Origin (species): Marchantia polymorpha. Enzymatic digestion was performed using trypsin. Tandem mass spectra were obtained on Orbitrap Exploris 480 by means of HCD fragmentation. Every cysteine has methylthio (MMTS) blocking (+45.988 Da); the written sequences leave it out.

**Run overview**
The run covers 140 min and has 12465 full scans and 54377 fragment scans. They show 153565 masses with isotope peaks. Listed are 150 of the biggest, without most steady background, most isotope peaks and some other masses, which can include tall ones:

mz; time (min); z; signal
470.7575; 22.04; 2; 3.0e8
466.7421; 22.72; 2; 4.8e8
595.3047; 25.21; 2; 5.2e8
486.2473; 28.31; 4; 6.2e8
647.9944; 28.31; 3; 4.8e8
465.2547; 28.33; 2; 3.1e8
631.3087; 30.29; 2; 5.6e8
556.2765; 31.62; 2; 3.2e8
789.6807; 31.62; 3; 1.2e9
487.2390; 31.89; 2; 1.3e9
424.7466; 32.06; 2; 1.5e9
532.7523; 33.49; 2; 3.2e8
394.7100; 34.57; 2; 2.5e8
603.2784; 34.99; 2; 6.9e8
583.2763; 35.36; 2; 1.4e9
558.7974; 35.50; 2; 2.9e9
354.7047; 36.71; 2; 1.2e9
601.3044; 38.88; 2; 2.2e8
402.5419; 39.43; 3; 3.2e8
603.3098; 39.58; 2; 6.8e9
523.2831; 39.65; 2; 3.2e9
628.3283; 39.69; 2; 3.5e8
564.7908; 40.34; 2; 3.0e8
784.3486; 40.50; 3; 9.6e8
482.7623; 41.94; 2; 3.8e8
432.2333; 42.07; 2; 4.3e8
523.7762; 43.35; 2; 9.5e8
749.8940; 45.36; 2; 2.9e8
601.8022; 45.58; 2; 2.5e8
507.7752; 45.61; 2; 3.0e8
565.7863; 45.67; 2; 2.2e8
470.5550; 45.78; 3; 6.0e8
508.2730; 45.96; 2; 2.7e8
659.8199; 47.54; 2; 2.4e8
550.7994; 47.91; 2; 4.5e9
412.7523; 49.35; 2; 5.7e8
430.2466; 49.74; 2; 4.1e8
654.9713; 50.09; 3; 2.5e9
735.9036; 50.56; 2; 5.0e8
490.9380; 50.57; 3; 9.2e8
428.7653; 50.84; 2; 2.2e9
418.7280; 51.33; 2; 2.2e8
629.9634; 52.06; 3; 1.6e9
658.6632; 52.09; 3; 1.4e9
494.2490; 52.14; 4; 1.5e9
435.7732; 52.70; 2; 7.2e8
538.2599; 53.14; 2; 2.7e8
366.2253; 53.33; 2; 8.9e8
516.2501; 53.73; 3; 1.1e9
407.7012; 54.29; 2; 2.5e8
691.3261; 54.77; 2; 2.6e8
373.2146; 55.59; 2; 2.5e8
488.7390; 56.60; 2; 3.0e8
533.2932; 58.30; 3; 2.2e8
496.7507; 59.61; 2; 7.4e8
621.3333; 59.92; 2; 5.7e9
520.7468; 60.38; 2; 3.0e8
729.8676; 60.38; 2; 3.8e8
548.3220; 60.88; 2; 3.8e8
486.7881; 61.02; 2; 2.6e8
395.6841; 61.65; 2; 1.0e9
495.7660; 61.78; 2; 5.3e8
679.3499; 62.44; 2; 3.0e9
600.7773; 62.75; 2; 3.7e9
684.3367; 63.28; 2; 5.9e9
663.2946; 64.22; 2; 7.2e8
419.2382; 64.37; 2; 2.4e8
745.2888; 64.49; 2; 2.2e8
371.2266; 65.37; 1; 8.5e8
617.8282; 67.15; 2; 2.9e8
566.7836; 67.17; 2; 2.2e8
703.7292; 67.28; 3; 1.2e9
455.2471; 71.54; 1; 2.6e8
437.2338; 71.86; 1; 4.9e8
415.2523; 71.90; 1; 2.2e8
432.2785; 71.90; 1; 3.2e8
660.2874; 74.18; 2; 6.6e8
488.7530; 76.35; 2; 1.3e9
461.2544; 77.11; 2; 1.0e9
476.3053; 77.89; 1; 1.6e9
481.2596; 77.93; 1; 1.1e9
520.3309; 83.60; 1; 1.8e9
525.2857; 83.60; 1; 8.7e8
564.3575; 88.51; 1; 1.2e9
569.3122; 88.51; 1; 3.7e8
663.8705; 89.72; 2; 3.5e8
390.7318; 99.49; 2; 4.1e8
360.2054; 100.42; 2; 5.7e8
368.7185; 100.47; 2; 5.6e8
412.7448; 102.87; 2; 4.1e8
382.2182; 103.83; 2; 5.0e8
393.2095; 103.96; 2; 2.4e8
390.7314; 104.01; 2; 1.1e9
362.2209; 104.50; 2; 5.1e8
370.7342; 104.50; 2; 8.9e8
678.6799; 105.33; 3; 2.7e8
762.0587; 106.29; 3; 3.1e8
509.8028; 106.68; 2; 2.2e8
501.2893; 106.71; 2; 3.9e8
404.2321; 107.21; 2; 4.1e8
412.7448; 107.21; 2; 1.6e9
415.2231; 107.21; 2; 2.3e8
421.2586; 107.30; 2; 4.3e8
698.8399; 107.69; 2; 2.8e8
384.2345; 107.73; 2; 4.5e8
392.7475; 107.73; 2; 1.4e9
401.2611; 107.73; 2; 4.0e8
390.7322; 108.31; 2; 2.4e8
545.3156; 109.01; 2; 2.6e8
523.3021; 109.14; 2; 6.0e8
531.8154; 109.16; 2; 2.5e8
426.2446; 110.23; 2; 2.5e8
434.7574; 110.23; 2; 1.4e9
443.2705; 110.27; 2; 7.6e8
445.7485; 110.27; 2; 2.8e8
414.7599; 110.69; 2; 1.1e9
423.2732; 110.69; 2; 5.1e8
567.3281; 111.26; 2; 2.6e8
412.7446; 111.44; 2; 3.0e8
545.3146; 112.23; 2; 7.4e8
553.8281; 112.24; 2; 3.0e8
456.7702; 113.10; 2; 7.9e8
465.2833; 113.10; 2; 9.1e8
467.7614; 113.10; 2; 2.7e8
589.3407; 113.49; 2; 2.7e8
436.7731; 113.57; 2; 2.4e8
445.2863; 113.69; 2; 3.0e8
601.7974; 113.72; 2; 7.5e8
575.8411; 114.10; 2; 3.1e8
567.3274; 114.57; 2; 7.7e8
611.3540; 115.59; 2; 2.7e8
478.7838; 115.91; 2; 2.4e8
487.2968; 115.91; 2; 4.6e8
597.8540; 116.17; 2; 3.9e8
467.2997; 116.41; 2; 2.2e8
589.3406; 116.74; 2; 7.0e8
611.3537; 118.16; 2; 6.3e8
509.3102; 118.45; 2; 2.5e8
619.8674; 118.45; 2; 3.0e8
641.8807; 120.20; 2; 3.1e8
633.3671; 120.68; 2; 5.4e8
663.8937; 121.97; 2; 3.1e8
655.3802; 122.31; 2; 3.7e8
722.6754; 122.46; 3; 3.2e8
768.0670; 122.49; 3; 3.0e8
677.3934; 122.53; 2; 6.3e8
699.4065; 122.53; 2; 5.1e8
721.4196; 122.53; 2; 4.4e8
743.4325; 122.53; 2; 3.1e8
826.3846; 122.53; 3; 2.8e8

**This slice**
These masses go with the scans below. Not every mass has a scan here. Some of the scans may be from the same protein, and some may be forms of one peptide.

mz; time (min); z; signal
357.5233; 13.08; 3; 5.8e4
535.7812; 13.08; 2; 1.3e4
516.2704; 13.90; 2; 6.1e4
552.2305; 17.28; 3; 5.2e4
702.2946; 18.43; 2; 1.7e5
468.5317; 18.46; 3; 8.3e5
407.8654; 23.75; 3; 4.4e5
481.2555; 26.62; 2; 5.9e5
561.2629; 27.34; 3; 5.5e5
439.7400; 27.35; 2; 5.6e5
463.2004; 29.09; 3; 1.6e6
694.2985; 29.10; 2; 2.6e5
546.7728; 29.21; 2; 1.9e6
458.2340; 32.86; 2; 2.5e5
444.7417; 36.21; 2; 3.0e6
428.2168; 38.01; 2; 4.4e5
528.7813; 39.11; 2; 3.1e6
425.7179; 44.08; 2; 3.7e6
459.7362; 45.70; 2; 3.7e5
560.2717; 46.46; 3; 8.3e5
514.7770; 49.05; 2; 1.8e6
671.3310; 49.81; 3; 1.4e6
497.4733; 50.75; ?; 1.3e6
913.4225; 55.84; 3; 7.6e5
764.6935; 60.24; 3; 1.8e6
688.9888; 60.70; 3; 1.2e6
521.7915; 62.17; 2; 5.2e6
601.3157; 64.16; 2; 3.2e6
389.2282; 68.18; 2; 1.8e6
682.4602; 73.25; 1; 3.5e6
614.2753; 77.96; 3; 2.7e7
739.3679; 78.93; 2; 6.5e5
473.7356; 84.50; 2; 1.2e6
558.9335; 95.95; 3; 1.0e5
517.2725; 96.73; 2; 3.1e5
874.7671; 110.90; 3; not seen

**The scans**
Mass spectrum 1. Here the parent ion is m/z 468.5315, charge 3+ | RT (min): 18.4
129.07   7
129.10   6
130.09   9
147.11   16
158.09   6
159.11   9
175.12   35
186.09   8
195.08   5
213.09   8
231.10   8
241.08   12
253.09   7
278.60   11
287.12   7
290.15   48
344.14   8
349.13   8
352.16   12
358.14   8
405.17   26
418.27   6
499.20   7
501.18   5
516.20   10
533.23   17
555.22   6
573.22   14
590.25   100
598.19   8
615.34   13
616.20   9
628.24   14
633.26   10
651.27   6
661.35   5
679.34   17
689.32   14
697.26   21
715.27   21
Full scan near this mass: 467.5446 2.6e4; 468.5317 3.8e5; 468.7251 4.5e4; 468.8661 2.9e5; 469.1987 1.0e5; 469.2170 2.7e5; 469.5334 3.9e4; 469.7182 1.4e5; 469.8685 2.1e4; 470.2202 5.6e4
Shortlist: {"VDHM(ox)ESVGQDDR": 0.99}
Source protein: J domain-containing protein (AXG93_2189s1230, A0A176WQV3)
Annotated peaks: 158.09 y1-NH3, 175.12 y1, 186.09 internal GQ, 253.09 internal DH, 287.12 y5-NH3++, 290.15 y2, 349.13 b6-H2O++, 352.16 b3, 358.14 b6++, 405.17 y3, 499.20 b4, 501.18 internal HM(ox)ES, 516.20 y4-NH3, 533.23 y4, 573.22 y5-NH3, 590.25 y5, 628.24 b5, 651.27 b6-CH4SO, 689.32 y6, 697.26 b6-H2O, 715.27 b6

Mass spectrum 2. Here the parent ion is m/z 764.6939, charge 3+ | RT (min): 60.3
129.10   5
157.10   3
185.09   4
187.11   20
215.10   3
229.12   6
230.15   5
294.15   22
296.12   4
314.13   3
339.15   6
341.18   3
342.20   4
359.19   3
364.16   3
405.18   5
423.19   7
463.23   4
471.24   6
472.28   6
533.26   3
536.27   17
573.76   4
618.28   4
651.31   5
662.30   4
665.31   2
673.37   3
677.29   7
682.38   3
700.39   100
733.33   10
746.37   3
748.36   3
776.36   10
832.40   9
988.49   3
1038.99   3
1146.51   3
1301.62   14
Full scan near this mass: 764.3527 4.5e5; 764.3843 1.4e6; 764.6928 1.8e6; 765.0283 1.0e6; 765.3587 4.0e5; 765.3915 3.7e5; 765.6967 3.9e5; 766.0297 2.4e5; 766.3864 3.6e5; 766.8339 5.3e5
Shortlist: {"DVPSEPEHVPSEGVVAEEEQK isolated at M+1": 0.90}
Source protein: AIG1-type G domain-containing protein (MARPO_0063s0085, A0A2R6WRW5)
Annotated peaks: 129.10 y1-H2O, 187.11 a2, 215.10 b2, 294.15 b3-H2O, 296.12 internal PSE-H2O, 314.13 internal PSE, 364.16 internal PEH, 463.23 internal PEHV, 533.26 y4, 651.31 y12++, 662.30 y5, 677.29 internal PSEPEH, 733.33 y6, 832.40 y7, 988.49 y9, 1038.99 y19++, 1301.62 y12

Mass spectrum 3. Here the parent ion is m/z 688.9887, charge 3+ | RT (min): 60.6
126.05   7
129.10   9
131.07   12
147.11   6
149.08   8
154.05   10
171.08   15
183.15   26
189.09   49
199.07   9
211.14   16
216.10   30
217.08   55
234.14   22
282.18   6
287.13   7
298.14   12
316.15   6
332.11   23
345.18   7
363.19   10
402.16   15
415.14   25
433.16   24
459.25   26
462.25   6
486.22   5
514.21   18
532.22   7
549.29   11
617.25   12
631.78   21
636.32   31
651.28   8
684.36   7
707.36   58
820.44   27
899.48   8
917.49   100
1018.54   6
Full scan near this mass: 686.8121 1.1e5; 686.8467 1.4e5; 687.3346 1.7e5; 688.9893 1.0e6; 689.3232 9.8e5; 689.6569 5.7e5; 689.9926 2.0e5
Shortlist: {"SEDTVSQADNTPLASSVESK": 0.99}
Source protein: AIG1-type G domain-containing protein (MARPO_0063s0085, A0A2R6WRW5)
Annotated peaks: 129.10 y1-H2O, 147.11 y1, 183.15 internal PL-CO, 189.09 a2, 199.07 b2-H2O, 211.14 internal PL, 216.10 internal SQ, 217.08 b2, 234.14 y2, 282.18 internal PLA, 287.13 internal SQA, 298.14 internal DTV-H2O, 316.15 internal DTV, 332.11 b3, 345.18 y3-H2O, 363.19 y3, 402.16 internal SQAD, 415.14 b4-H2O, 433.16 b4, 459.25 y9++, 462.25 y4, 514.21 b5-H2O, 532.22 b5, 549.29 y5, 636.32 y6, 707.36 y7, 820.44 y8, 899.48 y9-H2O, 917.49 y9, 1018.54 y10

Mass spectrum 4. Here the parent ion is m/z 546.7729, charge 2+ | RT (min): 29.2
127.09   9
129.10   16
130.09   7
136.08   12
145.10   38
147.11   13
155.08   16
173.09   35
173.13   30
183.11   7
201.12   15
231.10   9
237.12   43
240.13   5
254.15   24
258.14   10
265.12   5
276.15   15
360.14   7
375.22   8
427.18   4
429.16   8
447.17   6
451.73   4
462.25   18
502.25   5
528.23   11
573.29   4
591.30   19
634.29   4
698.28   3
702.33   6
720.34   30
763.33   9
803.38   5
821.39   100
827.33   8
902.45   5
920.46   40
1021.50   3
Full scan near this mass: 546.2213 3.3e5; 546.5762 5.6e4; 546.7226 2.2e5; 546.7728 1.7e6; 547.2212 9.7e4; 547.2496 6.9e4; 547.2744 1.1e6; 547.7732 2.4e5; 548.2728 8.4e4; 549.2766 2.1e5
Shortlist: {"ATVTEESVEK": 0.99}
Source protein: oligopeptidase A (AXG93_4079s1310, A0A176VT97)
Annotated peaks: 129.10 y1-H2O, 130.09 y1-NH3, 145.10 a2, 147.11 y1, 155.08 b2-H2O, 173.09 b2, 173.13 internal TV-CO, 183.11 internal TV-H2O, 201.12 internal TV, 231.10 internal TE, 254.15 b3-H2O, 258.14 y2-H2O, 276.15 y2, 360.14 internal TEE, 375.22 y3, 447.17 internal TEES, 451.73 y8-H2O++, 462.25 y4, 502.25 b5, 573.29 y5-H2O, 591.30 y5, 702.33 y6-H2O, 720.34 y6, 803.38 y7-H2O, 821.39 y7, 902.45 y8-H2O, 920.46 y8, 1021.50 y9

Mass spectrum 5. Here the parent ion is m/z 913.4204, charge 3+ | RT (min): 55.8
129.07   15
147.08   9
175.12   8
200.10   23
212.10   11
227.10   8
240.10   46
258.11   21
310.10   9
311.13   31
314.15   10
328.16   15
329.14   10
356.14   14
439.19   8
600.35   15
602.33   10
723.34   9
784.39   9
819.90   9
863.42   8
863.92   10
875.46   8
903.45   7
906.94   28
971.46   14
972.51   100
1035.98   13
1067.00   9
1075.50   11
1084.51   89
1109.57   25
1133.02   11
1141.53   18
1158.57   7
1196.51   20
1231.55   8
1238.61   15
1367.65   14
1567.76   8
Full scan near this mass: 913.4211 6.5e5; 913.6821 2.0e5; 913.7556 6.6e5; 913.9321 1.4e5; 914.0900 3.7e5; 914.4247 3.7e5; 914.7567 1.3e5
Shortlist: {"EQAQNPEESSASLEEHPTSSPLSQR": 0.99}
Source protein: AIG1-type G domain-containing protein (MARPO_0063s0085, A0A2R6WRW5)
Annotated peaks: 175.12 y1, 200.10 internal QA, 212.10 internal NP, 227.10 internal PE, 240.10 b2-H2O, 258.11 b2, 311.13 b3-H2O, 314.15 internal AQN, 328.16 internal QAQ, 329.14 b3, 356.14 internal PEE, 439.19 b4-H2O, 600.35 y5, 784.39 y14++, 819.90 y15++, 863.42 y16++, 863.92 y16++ iso1, 875.46 y8, 906.94 y17++, 971.46 y18++, 972.51 y9, 1035.98 y19++, 1075.50 y20-H2O++, 1084.51 y20++, 1109.57 y10, 1133.02 y21-NH3++, 1141.53 y21++, 1238.61 y11, 1367.65 y12, 1567.76 y14

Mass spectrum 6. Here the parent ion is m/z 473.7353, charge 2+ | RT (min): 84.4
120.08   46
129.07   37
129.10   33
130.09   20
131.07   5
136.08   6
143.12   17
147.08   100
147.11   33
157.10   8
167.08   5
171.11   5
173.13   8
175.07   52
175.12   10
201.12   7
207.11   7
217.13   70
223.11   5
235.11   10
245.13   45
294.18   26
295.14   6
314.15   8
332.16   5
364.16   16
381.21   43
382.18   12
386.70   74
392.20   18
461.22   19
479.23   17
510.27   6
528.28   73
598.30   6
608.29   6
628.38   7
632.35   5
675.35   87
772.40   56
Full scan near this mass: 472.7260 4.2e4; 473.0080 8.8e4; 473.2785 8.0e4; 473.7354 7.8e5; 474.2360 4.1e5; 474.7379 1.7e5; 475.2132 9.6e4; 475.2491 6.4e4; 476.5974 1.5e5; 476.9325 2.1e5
Shortlist: {"SSPFFSFK": 0.99}
Source protein: J domain-containing protein (AXG93_2189s1230, A0A176WQV3)
Annotated peaks: 120.08 Imm-F, 129.10 y1-H2O, 130.09 y1-NH3, 147.08 a2, 147.11 y1, 175.07 b2, 207.11 internal FS-CO, 217.13 internal PF-CO, 235.11 internal FS, 245.13 internal PF, 294.18 y2, 295.14 internal FF, 314.15 internal SPF-H2O, 332.16 internal SPF, 364.16 internal FFS-H2O, 381.21 y3, 382.18 internal FFS, 386.70 y6++, 392.20 internal PFF, 479.23 internal SPFF, 510.27 y4-H2O, 528.28 y4, 675.35 y5, 772.40 y6

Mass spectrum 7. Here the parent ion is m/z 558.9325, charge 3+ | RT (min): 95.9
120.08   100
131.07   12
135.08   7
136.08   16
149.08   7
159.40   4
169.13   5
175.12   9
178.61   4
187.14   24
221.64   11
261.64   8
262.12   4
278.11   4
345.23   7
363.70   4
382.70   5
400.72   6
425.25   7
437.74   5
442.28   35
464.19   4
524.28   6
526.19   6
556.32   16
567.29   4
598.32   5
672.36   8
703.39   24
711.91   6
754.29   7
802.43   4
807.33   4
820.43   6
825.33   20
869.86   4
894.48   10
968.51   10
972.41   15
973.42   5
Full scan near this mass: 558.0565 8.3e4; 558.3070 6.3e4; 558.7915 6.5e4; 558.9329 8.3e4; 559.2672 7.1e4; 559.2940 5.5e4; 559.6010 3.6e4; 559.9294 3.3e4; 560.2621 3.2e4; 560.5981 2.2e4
Shortlist: {"GSEHDLDAFFNPGLR": 0.99}
Source protein: J domain-containing protein (AXG93_2189s1230, A0A176WQV3)
Annotated peaks: 120.08 Imm-F, 175.12 y1, 221.64 y4++, 262.12 internal FN, 345.23 y3, 425.25 y4-NH3, 442.28 y4, 526.19 b5, 556.32 y5, 703.39 y6, 754.29 b7, 807.33 b8-H2O, 825.33 b8, 972.41 b9

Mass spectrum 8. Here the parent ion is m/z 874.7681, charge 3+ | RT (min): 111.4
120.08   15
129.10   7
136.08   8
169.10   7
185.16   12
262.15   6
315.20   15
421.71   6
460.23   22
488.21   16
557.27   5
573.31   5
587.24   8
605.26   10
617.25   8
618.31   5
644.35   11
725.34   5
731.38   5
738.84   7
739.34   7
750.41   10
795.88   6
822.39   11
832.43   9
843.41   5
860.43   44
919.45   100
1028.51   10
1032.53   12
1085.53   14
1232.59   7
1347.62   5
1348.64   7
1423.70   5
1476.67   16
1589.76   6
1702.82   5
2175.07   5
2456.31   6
Shortlist: {"RTPFAASEPAGFDELLPGFSSEPAK isolated at M+1": 0.99}
Source protein: J domain-containing protein (AXG93_2189s1230, A0A176WQV3)
Annotated peaks: 120.08 Imm-F, 129.10 y1-H2O, 169.10 internal PA, 315.20 y3, 421.71 b8-H2O++, 460.23 y9++, 488.21 internal PAGFD, 573.31 b5, 605.26 internal PGFSSE, 617.25 internal PAGFDE, 618.31 y6, 644.35 b6, 731.38 b7, 738.84 b14++, 739.34 b14++ iso1, 822.39 y8, 832.43 a8, 860.43 b8, 919.45 y9, 1028.51 b10, 1032.53 y10, 1085.53 b11, 1232.59 b12, 1347.62 b13, 1476.67 b14, 1589.76 b15, 1702.82 b16

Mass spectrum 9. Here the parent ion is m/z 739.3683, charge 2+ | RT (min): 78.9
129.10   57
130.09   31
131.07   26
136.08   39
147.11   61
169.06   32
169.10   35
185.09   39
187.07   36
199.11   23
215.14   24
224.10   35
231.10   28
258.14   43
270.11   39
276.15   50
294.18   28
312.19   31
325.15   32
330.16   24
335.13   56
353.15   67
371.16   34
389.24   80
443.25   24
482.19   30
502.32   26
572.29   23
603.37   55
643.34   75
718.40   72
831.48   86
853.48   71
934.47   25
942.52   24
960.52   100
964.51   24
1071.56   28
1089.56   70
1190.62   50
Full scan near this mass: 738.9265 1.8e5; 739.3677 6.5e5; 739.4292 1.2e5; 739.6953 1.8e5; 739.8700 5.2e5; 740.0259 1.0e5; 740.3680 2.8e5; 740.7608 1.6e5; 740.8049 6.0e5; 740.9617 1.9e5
Shortlist: {"EGTTEELDTIIEK": 0.99}
Source protein: DUF4378 domain-containing protein (AXG93_4118s1050, A0A176W2H5)
Annotated peaks: 129.10 y1-H2O, 130.09 y1-NH3, 147.11 y1, 169.06 b2-H2O, 187.07 b2, 215.14 internal TI, 231.10 internal TE, 258.14 y2-H2O, 270.11 b3-H2O, 276.15 y2, 330.16 internal LDT, 371.16 b4-H2O, 389.24 y3, 443.25 internal LDTI, 502.32 y4, 603.37 y5, 718.40 y6, 831.48 y7, 942.52 y8-H2O, 960.52 y8, 1071.56 y9-H2O, 1089.56 y9, 1190.62 y10

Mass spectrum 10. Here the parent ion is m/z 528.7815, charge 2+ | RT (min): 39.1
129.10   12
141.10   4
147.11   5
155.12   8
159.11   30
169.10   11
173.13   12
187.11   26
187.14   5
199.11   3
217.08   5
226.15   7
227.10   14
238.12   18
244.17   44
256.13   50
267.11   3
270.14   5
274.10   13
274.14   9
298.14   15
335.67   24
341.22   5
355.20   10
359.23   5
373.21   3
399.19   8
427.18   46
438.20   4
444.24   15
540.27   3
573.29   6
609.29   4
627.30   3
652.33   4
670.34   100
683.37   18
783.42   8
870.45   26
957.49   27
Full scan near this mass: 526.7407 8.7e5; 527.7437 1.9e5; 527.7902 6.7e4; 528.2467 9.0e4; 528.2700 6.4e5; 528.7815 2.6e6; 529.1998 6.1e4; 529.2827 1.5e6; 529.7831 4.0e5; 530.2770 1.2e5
Shortlist: {"VSSLPEAEPK": 0.99}
Source protein: AIG1-type G domain-containing protein (MARPO_0063s0085, A0A2R6WRW5)
Annotated peaks: 129.10 y1-H2O, 147.11 y1, 159.11 a2, 169.10 b2-H2O, 187.11 b2, 199.11 internal PE-CO, 226.15 y2-H2O, 227.10 internal PE, 244.17 y2, 256.13 b3-H2O, 274.14 b3, 298.14 internal PEA, 335.67 y6++, 355.20 y3-H2O, 373.21 y3, 427.18 internal PEAE, 444.24 y4, 573.29 y5, 652.33 y6-H2O, 670.34 y6, 783.42 y7, 870.45 y8, 957.49 y9

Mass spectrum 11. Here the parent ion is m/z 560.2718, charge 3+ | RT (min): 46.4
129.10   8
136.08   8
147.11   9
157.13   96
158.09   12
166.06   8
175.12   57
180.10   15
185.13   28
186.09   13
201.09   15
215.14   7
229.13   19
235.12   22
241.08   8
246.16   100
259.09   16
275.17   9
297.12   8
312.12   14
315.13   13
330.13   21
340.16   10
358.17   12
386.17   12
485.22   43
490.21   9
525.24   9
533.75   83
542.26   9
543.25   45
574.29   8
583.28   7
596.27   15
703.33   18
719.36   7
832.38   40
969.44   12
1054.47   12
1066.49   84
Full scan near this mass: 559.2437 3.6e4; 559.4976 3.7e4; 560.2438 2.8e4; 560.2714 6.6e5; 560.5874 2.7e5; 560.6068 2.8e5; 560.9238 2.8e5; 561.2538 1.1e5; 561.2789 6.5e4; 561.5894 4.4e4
Shortlist: {"ALEEAVPHEEVQGDR": 0.99}
Source protein: NADP-dependent oxidoreductase domain-containing protein (AXG93_2789s1170, A0A176W814)
Annotated peaks: 157.13 a2, 158.09 y1-NH3, 175.12 y1, 185.13 b2, 186.09 internal QG, 201.09 internal EA, 235.12 internal PH, 241.08 internal EE-H2O, 259.09 internal EE, 312.12 internal EEA-H2O, 330.13 internal EEA, 485.22 y8++, 525.24 y9-NH3++, 533.75 y9++, 574.29 y5, 583.28 y10++, 703.33 y6, 832.38 y7, 969.44 y8, 1066.49 y9

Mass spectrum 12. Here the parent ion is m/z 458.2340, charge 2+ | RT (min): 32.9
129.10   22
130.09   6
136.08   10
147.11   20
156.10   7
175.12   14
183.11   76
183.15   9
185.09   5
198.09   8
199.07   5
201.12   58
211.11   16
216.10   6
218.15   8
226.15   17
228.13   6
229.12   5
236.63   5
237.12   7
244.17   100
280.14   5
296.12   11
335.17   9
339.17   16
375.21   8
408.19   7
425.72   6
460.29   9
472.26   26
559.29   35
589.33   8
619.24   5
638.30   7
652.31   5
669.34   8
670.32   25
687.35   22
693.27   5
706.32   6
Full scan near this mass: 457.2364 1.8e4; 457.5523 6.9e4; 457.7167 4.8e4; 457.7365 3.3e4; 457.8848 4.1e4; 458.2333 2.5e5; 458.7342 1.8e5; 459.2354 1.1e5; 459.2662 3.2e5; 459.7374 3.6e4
Shortlist: {"EVQSPMPK": 0.98}
Source protein: AIG1-type G domain-containing protein (MARPO_0063s0085, A0A2R6WRW5)
Annotated peaks: 129.10 y1-H2O, 130.09 y1-NH3, 147.11 y1, 185.09 internal SP, 198.09 internal QS-H2O, 201.12 a2, 211.11 b2-H2O, 216.10 internal QS, 226.15 y2-H2O, 228.13 internal VQ, 229.12 b2, 236.63 y4++, 244.17 y2, 335.17 y6-H2O++, 339.17 b3-H2O, 375.21 y3, 472.26 y4, 559.29 y5, 669.34 y6-H2O, 670.32 y6-NH3, 687.35 y6

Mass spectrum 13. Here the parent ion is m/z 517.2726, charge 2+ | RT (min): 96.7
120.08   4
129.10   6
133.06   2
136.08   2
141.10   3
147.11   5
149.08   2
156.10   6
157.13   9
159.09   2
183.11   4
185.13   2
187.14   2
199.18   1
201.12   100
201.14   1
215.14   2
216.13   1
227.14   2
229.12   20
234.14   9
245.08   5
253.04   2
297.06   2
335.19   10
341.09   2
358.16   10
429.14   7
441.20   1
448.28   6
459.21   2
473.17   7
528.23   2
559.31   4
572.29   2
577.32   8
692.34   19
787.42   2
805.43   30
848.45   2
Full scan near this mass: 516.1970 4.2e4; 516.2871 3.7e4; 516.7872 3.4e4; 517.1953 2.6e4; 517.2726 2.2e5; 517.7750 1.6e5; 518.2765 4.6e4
Shortlist: {"DILDELTSK": 0.99}
Source protein: RRM domain-containing protein (AXG93_2334s1040, A0A176W5K4)
Annotated peaks: 129.10 y1-H2O, 147.11 y1, 187.14 internal LT-CO, 201.12 a2, 215.14 internal LT, 216.13 y2-H2O, 229.12 b2, 234.14 y2, 245.08 internal DE, 335.19 y3, 358.16 internal LDE, 448.28 y4, 459.21 internal DELT, 559.31 y5-H2O, 577.32 y5, 692.34 y6, 787.42 y7-H2O, 805.43 y7

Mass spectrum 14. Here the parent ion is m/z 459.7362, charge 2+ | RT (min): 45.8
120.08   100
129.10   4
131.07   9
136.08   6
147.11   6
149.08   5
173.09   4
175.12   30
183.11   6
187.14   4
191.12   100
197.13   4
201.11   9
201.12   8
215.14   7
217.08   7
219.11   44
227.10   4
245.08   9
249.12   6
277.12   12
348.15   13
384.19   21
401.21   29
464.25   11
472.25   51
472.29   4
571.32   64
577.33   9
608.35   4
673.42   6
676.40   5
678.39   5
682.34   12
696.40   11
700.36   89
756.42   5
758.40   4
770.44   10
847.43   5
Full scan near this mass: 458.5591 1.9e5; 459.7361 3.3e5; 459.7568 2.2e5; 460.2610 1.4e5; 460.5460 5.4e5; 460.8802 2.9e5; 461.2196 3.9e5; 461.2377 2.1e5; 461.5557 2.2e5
Shortlist: {"AFEVAPER": 0.99}
Source protein: DUF4378 domain-containing protein (AXG93_1774s1170, A0A176W1S5)
Annotated peaks: 120.08 Imm-F, 175.12 y1, 191.12 a2, 219.11 b2, 227.10 internal PE, 249.12 internal FE-CO, 277.12 internal FE, 348.15 b3, 384.19 y3-NH3, 401.21 y3, 472.25 y4, 571.32 y5, 700.36 y6, 847.43 y7

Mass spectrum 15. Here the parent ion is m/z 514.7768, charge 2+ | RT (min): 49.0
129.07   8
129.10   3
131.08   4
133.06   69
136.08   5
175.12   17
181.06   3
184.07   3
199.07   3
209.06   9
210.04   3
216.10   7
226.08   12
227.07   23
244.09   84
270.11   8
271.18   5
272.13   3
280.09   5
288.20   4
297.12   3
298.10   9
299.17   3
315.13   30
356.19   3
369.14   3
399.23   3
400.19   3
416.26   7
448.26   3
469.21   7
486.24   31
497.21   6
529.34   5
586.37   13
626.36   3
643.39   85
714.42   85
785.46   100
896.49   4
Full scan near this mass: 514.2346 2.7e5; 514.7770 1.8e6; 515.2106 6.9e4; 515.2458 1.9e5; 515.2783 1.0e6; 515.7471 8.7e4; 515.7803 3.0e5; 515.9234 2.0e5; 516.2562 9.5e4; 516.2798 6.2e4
Shortlist: {"DQAAGGLQIR": 0.99}
Source protein: AIG1-type G domain-containing protein (MARPO_0063s0085, A0A2R6WRW5)
Annotated peaks: 129.07 internal AG, 175.12 y1, 216.10 a2, 226.08 b2-H2O, 227.07 b2-NH3, 244.09 b2, 271.18 y2-NH3, 288.20 y2, 297.12 b3-H2O, 298.10 b3-NH3, 299.17 internal GLQ, 315.13 b3, 356.19 internal GGLQ, 369.14 b4-NH3, 399.23 y3-NH3, 416.26 y3, 529.34 y4, 586.37 y5, 626.36 y6-NH3, 643.39 y6, 714.42 y7, 785.46 y8, 896.49 y9-NH3

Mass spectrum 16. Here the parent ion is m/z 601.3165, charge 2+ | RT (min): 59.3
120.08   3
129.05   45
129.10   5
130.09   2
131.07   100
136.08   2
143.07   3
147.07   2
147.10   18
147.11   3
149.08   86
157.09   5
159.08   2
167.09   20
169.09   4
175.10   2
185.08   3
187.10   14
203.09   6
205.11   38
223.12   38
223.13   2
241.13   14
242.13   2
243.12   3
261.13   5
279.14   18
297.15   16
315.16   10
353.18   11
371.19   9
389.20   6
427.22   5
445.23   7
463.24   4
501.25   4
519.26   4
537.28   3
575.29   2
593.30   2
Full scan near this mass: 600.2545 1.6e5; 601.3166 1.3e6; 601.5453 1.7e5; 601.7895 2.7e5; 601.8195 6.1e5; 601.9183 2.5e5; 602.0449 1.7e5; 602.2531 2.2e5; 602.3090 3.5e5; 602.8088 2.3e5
Shortlist: no reliable match

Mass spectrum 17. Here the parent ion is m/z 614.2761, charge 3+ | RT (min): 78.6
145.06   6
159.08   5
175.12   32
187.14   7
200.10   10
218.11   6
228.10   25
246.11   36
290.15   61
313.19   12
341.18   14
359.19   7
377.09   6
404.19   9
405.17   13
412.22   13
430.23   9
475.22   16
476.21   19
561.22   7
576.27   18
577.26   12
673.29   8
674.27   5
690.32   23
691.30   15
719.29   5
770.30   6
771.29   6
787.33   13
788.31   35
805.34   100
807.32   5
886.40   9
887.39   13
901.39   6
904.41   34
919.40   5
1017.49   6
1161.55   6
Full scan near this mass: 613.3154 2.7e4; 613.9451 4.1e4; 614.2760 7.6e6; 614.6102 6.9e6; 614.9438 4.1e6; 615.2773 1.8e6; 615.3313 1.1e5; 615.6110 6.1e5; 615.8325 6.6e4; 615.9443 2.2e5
Shortlist: unassigned

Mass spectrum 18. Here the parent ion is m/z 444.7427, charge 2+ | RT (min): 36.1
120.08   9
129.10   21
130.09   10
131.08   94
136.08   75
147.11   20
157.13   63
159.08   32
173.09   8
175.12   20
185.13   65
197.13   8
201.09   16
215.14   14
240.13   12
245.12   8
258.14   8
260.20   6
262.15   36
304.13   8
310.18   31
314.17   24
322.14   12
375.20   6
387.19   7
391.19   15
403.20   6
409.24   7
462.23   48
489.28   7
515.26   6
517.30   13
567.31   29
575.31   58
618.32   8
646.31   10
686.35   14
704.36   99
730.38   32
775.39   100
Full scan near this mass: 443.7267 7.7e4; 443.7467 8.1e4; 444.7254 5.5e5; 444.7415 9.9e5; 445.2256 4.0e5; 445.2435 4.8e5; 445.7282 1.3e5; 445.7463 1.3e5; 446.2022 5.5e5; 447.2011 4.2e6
Shortlist: {"IAELAESR": 0.98}
Source protein: AIG1-type G domain-containing protein (MARPO_0063s0085, A0A2R6WRW5)
Annotated peaks: 157.13 a2, 173.09 internal AE-CO, 175.12 y1, 185.13 b2, 201.09 internal AE, 245.12 y2-NH3, 262.15 y2, 314.17 b3, 391.19 y3, 409.24 b4-H2O, 462.23 y4, 575.31 y5, 686.35 y6-H2O, 704.36 y6, 775.39 y7

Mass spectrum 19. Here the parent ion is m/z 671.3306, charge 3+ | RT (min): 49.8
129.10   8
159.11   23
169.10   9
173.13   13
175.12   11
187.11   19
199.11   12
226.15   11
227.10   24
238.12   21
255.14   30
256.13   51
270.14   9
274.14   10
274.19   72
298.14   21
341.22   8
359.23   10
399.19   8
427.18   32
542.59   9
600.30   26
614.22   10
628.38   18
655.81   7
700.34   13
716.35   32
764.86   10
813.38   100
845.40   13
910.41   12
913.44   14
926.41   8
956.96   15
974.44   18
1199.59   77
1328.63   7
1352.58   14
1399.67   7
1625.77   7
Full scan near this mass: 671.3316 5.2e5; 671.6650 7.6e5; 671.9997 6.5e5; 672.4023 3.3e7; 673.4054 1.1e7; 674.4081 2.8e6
Against scan 10, the neutral mass is about 955.42 Da heavier. Recurring here: scan 10's b2 and b3. Moved by the same mass: that scan's y2 to 1199.59 (y10 here), y3 to 1328.63 (y11 here), y4 to 1399.67 (y12 here), y6 to 1625.77 (y14 here).
Shortlist: {"VSSLPEAEPKEEPETDVR": 0.99}
Source protein: AIG1-type G domain-containing protein (MARPO_0063s0085, A0A2R6WRW5)
Annotated peaks: 159.11 a2, 169.10 b2-H2O, 175.12 y1, 187.11 b2, 199.11 internal PE-CO, 226.15 internal PK, 227.10 internal PE, 256.13 b3-H2O, 274.14 b3, 274.19 y2, 298.14 internal PEA, 427.18 internal PEAE, 600.30 y10++, 655.81 y11-H2O++, 700.34 y12++, 716.35 y6, 764.86 y13++, 845.40 y7, 913.44 y16++, 956.96 y17++, 974.44 y8, 1199.59 y10, 1328.63 y11, 1399.67 y12, 1625.77 y14

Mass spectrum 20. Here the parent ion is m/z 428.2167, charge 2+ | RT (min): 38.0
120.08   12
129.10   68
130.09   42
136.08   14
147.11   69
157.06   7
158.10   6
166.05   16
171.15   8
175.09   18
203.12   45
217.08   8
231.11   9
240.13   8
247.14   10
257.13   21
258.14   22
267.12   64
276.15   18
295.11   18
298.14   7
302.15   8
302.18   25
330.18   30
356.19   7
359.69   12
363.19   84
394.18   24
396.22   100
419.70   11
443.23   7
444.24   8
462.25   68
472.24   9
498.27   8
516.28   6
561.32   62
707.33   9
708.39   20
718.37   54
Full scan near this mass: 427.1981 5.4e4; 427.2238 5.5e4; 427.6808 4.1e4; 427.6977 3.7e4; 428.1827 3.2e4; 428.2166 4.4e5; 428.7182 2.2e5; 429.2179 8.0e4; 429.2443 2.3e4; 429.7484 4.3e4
Shortlist: {"M(ox)FVVSEK": 0.99}
Source protein: AIG1-type G domain-containing protein (MARPO_0063s0085, A0A2R6WRW5)
Annotated peaks: 120.08 Imm-F, 129.10 y1-H2O, 130.09 y1-NH3, 147.11 y1, 217.08 internal SE, 231.11 b2-CH4SO, 247.14 internal FV, 258.14 y2-H2O, 267.12 a2, 276.15 y2, 295.11 b2, 330.18 b3-CH4SO, 363.19 y3, 394.18 b3, 396.22 prec-CH4SO++, 419.70 prec-NH3++, 444.24 y4-H2O, 462.25 y4, 516.28 b5-CH4SO, 561.32 y5, 708.39 y6

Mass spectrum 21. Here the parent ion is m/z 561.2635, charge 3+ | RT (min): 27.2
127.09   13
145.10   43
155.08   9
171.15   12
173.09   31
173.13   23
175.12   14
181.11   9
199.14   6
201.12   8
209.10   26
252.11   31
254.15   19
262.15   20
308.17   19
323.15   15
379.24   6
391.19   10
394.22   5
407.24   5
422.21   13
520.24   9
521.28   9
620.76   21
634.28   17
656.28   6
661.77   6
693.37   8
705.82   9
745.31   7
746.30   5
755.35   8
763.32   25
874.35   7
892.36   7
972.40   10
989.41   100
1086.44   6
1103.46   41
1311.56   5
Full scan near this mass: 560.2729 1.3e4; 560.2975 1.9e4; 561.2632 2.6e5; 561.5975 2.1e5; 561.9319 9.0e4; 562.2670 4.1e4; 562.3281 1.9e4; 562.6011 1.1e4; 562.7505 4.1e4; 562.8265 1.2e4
Shortlist: {"ATVVAHNPEENEESR": 0.99}
Source protein: AIG1-type G domain-containing protein (MARPO_0063s0085, A0A2R6WRW5)
Annotated peaks: 145.10 a2, 155.08 b2-H2O, 171.15 internal VV-CO, 173.09 b2, 173.13 internal TV-CO, 175.12 y1, 181.11 internal AH-CO, 199.14 internal VV, 201.12 internal TV, 209.10 internal AH, 252.11 y4-NH3++, 254.15 b3-H2O, 262.15 y2, 308.17 internal VAH, 323.15 internal AHN, 391.19 y3, 407.24 internal VVAH, 422.21 internal VAHN, 520.24 y4, 620.76 y10++, 634.28 y5, 656.28 y11++, 693.37 b7, 705.82 y12++, 745.31 y6-H2O, 746.30 y6-NH3, 755.35 y13++, 763.32 y6, 874.35 y7-H2O, 892.36 y7, 972.40 y8-NH3, 989.41 y8, 1086.44 y9-NH3, 1103.46 y9, 1311.56 y11

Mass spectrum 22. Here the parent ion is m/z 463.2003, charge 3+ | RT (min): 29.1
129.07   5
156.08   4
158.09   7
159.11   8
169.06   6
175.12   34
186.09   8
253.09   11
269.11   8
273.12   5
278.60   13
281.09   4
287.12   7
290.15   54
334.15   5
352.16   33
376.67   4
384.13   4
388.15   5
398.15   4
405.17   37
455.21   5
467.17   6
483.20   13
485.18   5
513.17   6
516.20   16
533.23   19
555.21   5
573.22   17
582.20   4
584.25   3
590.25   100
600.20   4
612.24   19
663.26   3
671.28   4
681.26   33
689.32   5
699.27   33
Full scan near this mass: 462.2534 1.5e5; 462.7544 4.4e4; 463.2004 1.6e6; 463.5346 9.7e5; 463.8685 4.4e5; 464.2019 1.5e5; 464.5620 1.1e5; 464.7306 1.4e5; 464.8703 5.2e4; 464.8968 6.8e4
Compared with scan 1, the neutral mass is about 15.99 Da lighter. Shared peaks include scan 1's b3, y1, y2, y3, y4, y5 and y6. Moved by the same mass: scan 1's b4 to 483.20, b5 to 612.24, b6 to 699.27.
Shortlist: {"VDHMESVGQDDR": 0.99}
Source protein: J domain-containing protein (AXG93_2189s1230, A0A176WQV3)
Annotated peaks: 158.09 y1-NH3, 175.12 y1, 186.09 internal GQ, 253.09 internal DH, 269.11 internal HM, 273.12 y2-NH3, 287.12 y5-NH3++, 290.15 y2, 334.15 b3-H2O, 352.16 b3, 384.13 internal DHM, 388.15 y3-NH3, 398.15 internal HME, 405.17 y3, 455.21 a4, 483.20 b4, 485.18 internal HMES, 513.17 internal DHME, 516.20 y4-NH3, 533.23 y4, 573.22 y5-NH3, 584.25 a5, 590.25 y5, 612.24 b5, 671.28 a6, 681.26 b6-H2O, 689.32 y6, 699.27 b6

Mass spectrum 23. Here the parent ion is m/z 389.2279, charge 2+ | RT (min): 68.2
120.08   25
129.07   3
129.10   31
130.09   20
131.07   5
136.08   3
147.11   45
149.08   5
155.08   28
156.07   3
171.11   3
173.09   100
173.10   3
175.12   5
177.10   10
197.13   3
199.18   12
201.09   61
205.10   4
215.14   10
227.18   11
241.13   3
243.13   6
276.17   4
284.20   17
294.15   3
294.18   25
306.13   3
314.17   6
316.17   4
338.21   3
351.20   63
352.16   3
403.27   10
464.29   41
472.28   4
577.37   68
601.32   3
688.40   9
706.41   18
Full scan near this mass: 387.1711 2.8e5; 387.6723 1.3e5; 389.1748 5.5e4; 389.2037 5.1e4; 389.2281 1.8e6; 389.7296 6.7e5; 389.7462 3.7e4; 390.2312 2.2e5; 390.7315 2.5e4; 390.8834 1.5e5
Shortlist: {"AELLGFK": 0.99}
Source protein: oligopeptidase A (AXG93_4079s1310, A0A176VT97)
Annotated peaks: 120.08 Imm-F, 129.10 y1-H2O, 130.09 y1-NH3, 147.11 y1, 171.11 internal LG, 173.09 a2, 177.10 internal GF-CO, 199.18 internal LL-CO, 201.09 b2, 205.10 internal GF, 215.14 internal EL-CO, 227.18 internal LL, 243.13 internal EL, 276.17 y2-H2O, 284.20 internal LLG, 294.18 y2, 314.17 b3, 351.20 y3, 464.29 y4, 577.37 y5, 688.40 y6-H2O, 706.41 y6

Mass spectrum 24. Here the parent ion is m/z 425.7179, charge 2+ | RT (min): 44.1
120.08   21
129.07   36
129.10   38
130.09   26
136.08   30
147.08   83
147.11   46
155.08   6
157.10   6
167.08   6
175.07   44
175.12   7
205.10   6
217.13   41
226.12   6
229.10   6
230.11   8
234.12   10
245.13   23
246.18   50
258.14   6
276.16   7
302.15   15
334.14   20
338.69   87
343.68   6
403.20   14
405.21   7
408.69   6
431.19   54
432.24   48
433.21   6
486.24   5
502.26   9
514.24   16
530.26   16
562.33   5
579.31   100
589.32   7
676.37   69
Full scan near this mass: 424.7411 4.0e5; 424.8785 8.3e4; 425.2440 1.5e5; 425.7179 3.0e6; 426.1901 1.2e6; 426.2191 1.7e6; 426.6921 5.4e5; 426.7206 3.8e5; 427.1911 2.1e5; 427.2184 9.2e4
Shortlist: {"SSPFGEVK": 0.99}
Source protein: J domain-containing protein (AXG93_2189s1230, A0A176WQV3)
Annotated peaks: 120.08 Imm-F, 129.10 y1-H2O, 130.09 y1-NH3, 147.08 a2, 147.11 y1, 175.07 b2, 205.10 internal FG, 217.13 internal PF-CO, 245.13 internal PF, 246.18 y2, 302.15 internal PFG, 334.14 internal FGE, 338.69 y6++, 431.19 internal PFGE, 432.24 y4, 433.21 internal FGEV, 530.26 internal PFGEV, 579.31 y5, 676.37 y6

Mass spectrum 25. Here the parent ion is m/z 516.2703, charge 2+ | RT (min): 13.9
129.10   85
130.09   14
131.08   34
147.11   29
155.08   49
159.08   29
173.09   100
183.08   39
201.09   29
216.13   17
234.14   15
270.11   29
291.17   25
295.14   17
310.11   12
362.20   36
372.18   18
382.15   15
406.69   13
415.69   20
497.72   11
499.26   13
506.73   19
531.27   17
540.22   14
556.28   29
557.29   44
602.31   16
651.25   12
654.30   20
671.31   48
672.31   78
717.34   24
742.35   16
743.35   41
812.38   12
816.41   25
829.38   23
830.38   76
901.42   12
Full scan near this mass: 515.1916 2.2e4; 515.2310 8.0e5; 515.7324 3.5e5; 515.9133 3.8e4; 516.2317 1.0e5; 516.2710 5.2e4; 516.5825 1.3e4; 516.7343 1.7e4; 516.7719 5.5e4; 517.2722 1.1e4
Shortlist: {"SKVDAPSAEK": 0.90}
Source protein: DUF4378 domain-containing protein (AXG93_4118s1050, A0A176W2H5)
Annotated peaks: 129.10 y1-H2O, 130.09 y1-NH3, 147.11 y1, 216.13 b2, 531.27 y5, 602.31 y6, 717.34 y7, 816.41 y8

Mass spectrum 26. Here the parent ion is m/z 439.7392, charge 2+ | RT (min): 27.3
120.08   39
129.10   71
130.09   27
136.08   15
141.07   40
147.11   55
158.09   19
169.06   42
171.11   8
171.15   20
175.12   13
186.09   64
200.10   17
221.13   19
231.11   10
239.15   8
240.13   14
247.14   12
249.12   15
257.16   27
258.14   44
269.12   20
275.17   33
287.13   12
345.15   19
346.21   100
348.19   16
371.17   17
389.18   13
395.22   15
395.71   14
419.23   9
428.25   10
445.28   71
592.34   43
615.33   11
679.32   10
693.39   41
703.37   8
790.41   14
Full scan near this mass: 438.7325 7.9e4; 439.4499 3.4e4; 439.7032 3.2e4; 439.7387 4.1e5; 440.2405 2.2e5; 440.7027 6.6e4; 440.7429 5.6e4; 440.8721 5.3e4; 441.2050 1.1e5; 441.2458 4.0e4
Shortlist: {"ANTFVAQK": 0.99}
Source protein: malate dehydrogenase (AXG93_3756s1060, A0A176VFG8)
Annotated peaks: 120.08 Imm-F, 129.10 y1-H2O, 130.09 y1-NH3, 147.11 y1, 158.09 a2, 169.06 b2-NH3, 171.11 internal VA, 186.09 b2, 200.10 internal AQ, 221.13 internal TF-CO, 231.11 internal TF-H2O, 247.14 internal FV, 249.12 internal TF, 257.16 y2-H2O, 258.14 y2-NH3, 269.12 b3-H2O, 275.17 y2, 287.13 b3, 346.21 y3, 348.19 internal TFV, 395.22 y7-H2O++, 395.71 y7-NH3++, 419.23 internal TFVA, 428.25 y4-NH3, 445.28 y4, 592.34 y5, 693.39 y6, 790.41 y7-NH3

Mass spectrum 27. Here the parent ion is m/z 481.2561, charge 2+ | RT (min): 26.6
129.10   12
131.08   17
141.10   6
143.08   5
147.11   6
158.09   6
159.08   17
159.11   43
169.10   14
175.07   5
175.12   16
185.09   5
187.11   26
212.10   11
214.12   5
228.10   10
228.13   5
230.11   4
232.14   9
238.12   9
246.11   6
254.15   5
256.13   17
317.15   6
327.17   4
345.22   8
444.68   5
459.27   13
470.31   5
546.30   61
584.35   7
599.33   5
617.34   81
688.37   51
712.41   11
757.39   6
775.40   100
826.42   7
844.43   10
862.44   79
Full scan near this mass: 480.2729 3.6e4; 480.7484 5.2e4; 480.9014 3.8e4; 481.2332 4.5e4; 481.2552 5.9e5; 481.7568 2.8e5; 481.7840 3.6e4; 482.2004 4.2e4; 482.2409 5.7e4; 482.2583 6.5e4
Shortlist: no reliable match

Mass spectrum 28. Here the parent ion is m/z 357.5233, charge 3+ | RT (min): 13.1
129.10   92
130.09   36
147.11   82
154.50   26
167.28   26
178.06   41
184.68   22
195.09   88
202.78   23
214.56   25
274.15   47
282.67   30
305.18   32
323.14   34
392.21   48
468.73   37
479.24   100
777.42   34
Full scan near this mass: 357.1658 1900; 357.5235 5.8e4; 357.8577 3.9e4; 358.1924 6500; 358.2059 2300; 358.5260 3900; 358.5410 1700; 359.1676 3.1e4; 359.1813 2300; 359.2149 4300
Shortlist: {"VGHQGLSSSAK": 0.98}
Source protein: Histone-lysine N-methyltransferase (AXG93_2145s1180, A0A176VYD6)
Annotated peaks: 129.10 a2, 130.09 y1-NH3, 147.11 y1, 195.09 internal GH, 305.18 y3, 323.14 internal GHQ, 392.21 y4, 777.42 y8

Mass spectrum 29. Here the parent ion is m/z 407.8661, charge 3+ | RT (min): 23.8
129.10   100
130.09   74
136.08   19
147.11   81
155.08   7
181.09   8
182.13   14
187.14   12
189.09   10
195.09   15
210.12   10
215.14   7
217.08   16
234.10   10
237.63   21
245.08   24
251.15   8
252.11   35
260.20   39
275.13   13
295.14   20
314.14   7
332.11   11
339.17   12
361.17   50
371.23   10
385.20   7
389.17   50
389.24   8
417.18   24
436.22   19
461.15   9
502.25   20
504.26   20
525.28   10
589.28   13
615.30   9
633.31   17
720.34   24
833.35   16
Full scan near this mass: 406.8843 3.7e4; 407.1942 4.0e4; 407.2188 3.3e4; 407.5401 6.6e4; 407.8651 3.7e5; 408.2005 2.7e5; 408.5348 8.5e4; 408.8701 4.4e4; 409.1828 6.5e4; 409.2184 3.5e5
Shortlist: {"GGHHLSEDELK": 0.99}
Source protein: Serine/threonine-protein phosphatase (AXG93_3218s1140, A0A176WJC1)
Annotated peaks: 129.10 y1-H2O, 130.09 y1-NH3, 147.11 y1, 189.09 internal SE-CO, 195.09 b4++, 217.08 internal SE, 234.10 b3-H2O, 245.08 internal ED, 251.15 internal HL, 252.11 b3, 260.20 y2, 275.13 internal HH, 295.14 b6++, 332.11 internal SED, 361.17 a4, 371.23 y3-H2O, 389.17 b4, 389.24 y3, 417.18 b8++, 461.15 internal SEDE, 502.25 b5, 504.26 y4, 589.28 b6, 615.30 y5-H2O, 633.31 y5, 720.34 y6, 833.35 b8

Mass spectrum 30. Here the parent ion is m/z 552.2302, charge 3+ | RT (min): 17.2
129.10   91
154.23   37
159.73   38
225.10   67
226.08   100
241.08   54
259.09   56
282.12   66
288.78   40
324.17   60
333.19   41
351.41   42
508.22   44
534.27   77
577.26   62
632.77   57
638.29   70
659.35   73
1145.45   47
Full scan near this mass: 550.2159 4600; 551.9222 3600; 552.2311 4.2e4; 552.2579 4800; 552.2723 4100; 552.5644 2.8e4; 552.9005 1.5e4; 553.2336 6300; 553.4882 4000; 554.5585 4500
Shortlist: not identified

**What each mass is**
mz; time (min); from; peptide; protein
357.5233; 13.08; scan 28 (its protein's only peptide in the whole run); VGHQGLSSSAK; Histone-lysine N-methyltransferase (A0A176VYD6) (rests on one peptide)
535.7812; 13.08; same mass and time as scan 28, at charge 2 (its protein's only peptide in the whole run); VGHQGLSSSAK; Histone-lysine N-methyltransferase (A0A176VYD6) (rests on one peptide)
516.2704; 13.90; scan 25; SKVDAPSAEK; DUF4378 domain-containing protein (A0A176W2H5)
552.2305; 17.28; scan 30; unassigned; -
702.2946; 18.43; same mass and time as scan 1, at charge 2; VDHM(ox)ESVGQDDR; J domain-containing protein (A0A176WQV3)
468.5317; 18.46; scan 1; VDHM(ox)ESVGQDDR; J domain-containing protein (A0A176WQV3)
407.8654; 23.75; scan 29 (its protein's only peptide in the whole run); GGHHLSEDELK; Serine/threonine-protein phosphatase (A0A176WJC1) (rests on one peptide)
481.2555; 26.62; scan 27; unassigned; -
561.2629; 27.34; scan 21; ATVVAHNPEENEESR; AIG1-type G domain-containing protein (A0A2R6WRW5)
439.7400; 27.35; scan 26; ANTFVAQK; malate dehydrogenase (A0A176VFG8)
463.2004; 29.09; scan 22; VDHMESVGQDDR; J domain-containing protein (A0A176WQV3)
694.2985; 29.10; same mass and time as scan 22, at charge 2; VDHMESVGQDDR; J domain-containing protein (A0A176WQV3)
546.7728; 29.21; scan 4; ATVTEESVEK; oligopeptidase A (A0A176VT97)
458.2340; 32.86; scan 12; EVQSPMPK; AIG1-type G domain-containing protein (A0A2R6WRW5)
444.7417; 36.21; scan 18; IAELAESR; AIG1-type G domain-containing protein (A0A2R6WRW5)
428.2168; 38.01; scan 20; M(ox)FVVSEK; AIG1-type G domain-containing protein (A0A2R6WRW5)
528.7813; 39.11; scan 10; VSSLPEAEPK; AIG1-type G domain-containing protein (A0A2R6WRW5)
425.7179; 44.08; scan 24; SSPFGEVK; J domain-containing protein (A0A176WQV3)
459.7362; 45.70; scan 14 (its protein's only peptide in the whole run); AFEVAPER; DUF4378 domain-containing protein (A0A176W1S5) (rests on one peptide)
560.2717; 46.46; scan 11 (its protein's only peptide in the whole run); ALEEAVPHEEVQGDR; NADP-dependent oxidoreductase domain-containing protein (A0A176W814) (rests on one peptide)
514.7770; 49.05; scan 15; DQAAGGLQIR; AIG1-type G domain-containing protein (A0A2R6WRW5)
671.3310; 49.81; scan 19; VSSLPEAEPKEEPETDVR; AIG1-type G domain-containing protein (A0A2R6WRW5)
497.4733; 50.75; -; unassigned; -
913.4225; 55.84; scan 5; EQAQNPEESSASLEEHPTSSPLSQR; AIG1-type G domain-containing protein (A0A2R6WRW5)
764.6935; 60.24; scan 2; DVPSEPEHVPSEGVVAEEEQK isolated at M+1; AIG1-type G domain-containing protein (A0A2R6WRW5)
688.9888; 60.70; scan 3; SEDTVSQADNTPLASSVESK; AIG1-type G domain-containing protein (A0A2R6WRW5)
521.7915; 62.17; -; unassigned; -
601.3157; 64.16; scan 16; unassigned; -
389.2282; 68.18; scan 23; AELLGFK; oligopeptidase A (A0A176VT97)
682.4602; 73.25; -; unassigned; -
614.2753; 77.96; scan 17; unassigned; -
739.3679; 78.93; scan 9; EGTTEELDTIIEK; DUF4378 domain-containing protein (A0A176W2H5)
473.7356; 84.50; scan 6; SSPFFSFK; J domain-containing protein (A0A176WQV3)
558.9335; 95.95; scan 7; GSEHDLDAFFNPGLR; J domain-containing protein (A0A176WQV3)
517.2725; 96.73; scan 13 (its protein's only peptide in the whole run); DILDELTSK; RRM domain-containing protein (A0A176W5K4) (rests on one peptide)
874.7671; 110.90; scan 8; RTPFAASEPAGFDELLPGFSSEPAK isolated at M+1; J domain-containing protein (A0A176WQV3)

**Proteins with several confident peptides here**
- Scans 1, 6, 7, 8, 22 and 24: 5 peptides of J domain-containing protein (AXG93_2189s1230, A0A176WQV3). These scans cover residues 189-213, 360-367, 409-416, 457-468 and 738-752 of its 949 residues.
- Scans 2, 3, 5, 10, 12, 15, 18, 19, 20 and 21: 10 peptides of AIG1-type G domain-containing protein (MARPO_0063s0085, A0A2R6WRW5). These scans cover residues 64-73, 182-189, 224-251, 553-591, 612-636, 650-664 and 1341-1347 of its 1557 residues.
- Scans 4 and 23: 2 peptides of oligopeptidase A (AXG93_4079s1310, A0A176VT97). These scans cover residues 126-135 and 396-402 of its 820 residues.
- Scans 9 and 25: 2 peptides of DUF4378 domain-containing protein (AXG93_4118s1050, A0A176W2H5). These scans cover residues 601-610 and 1308-1320 of its 1375 residues.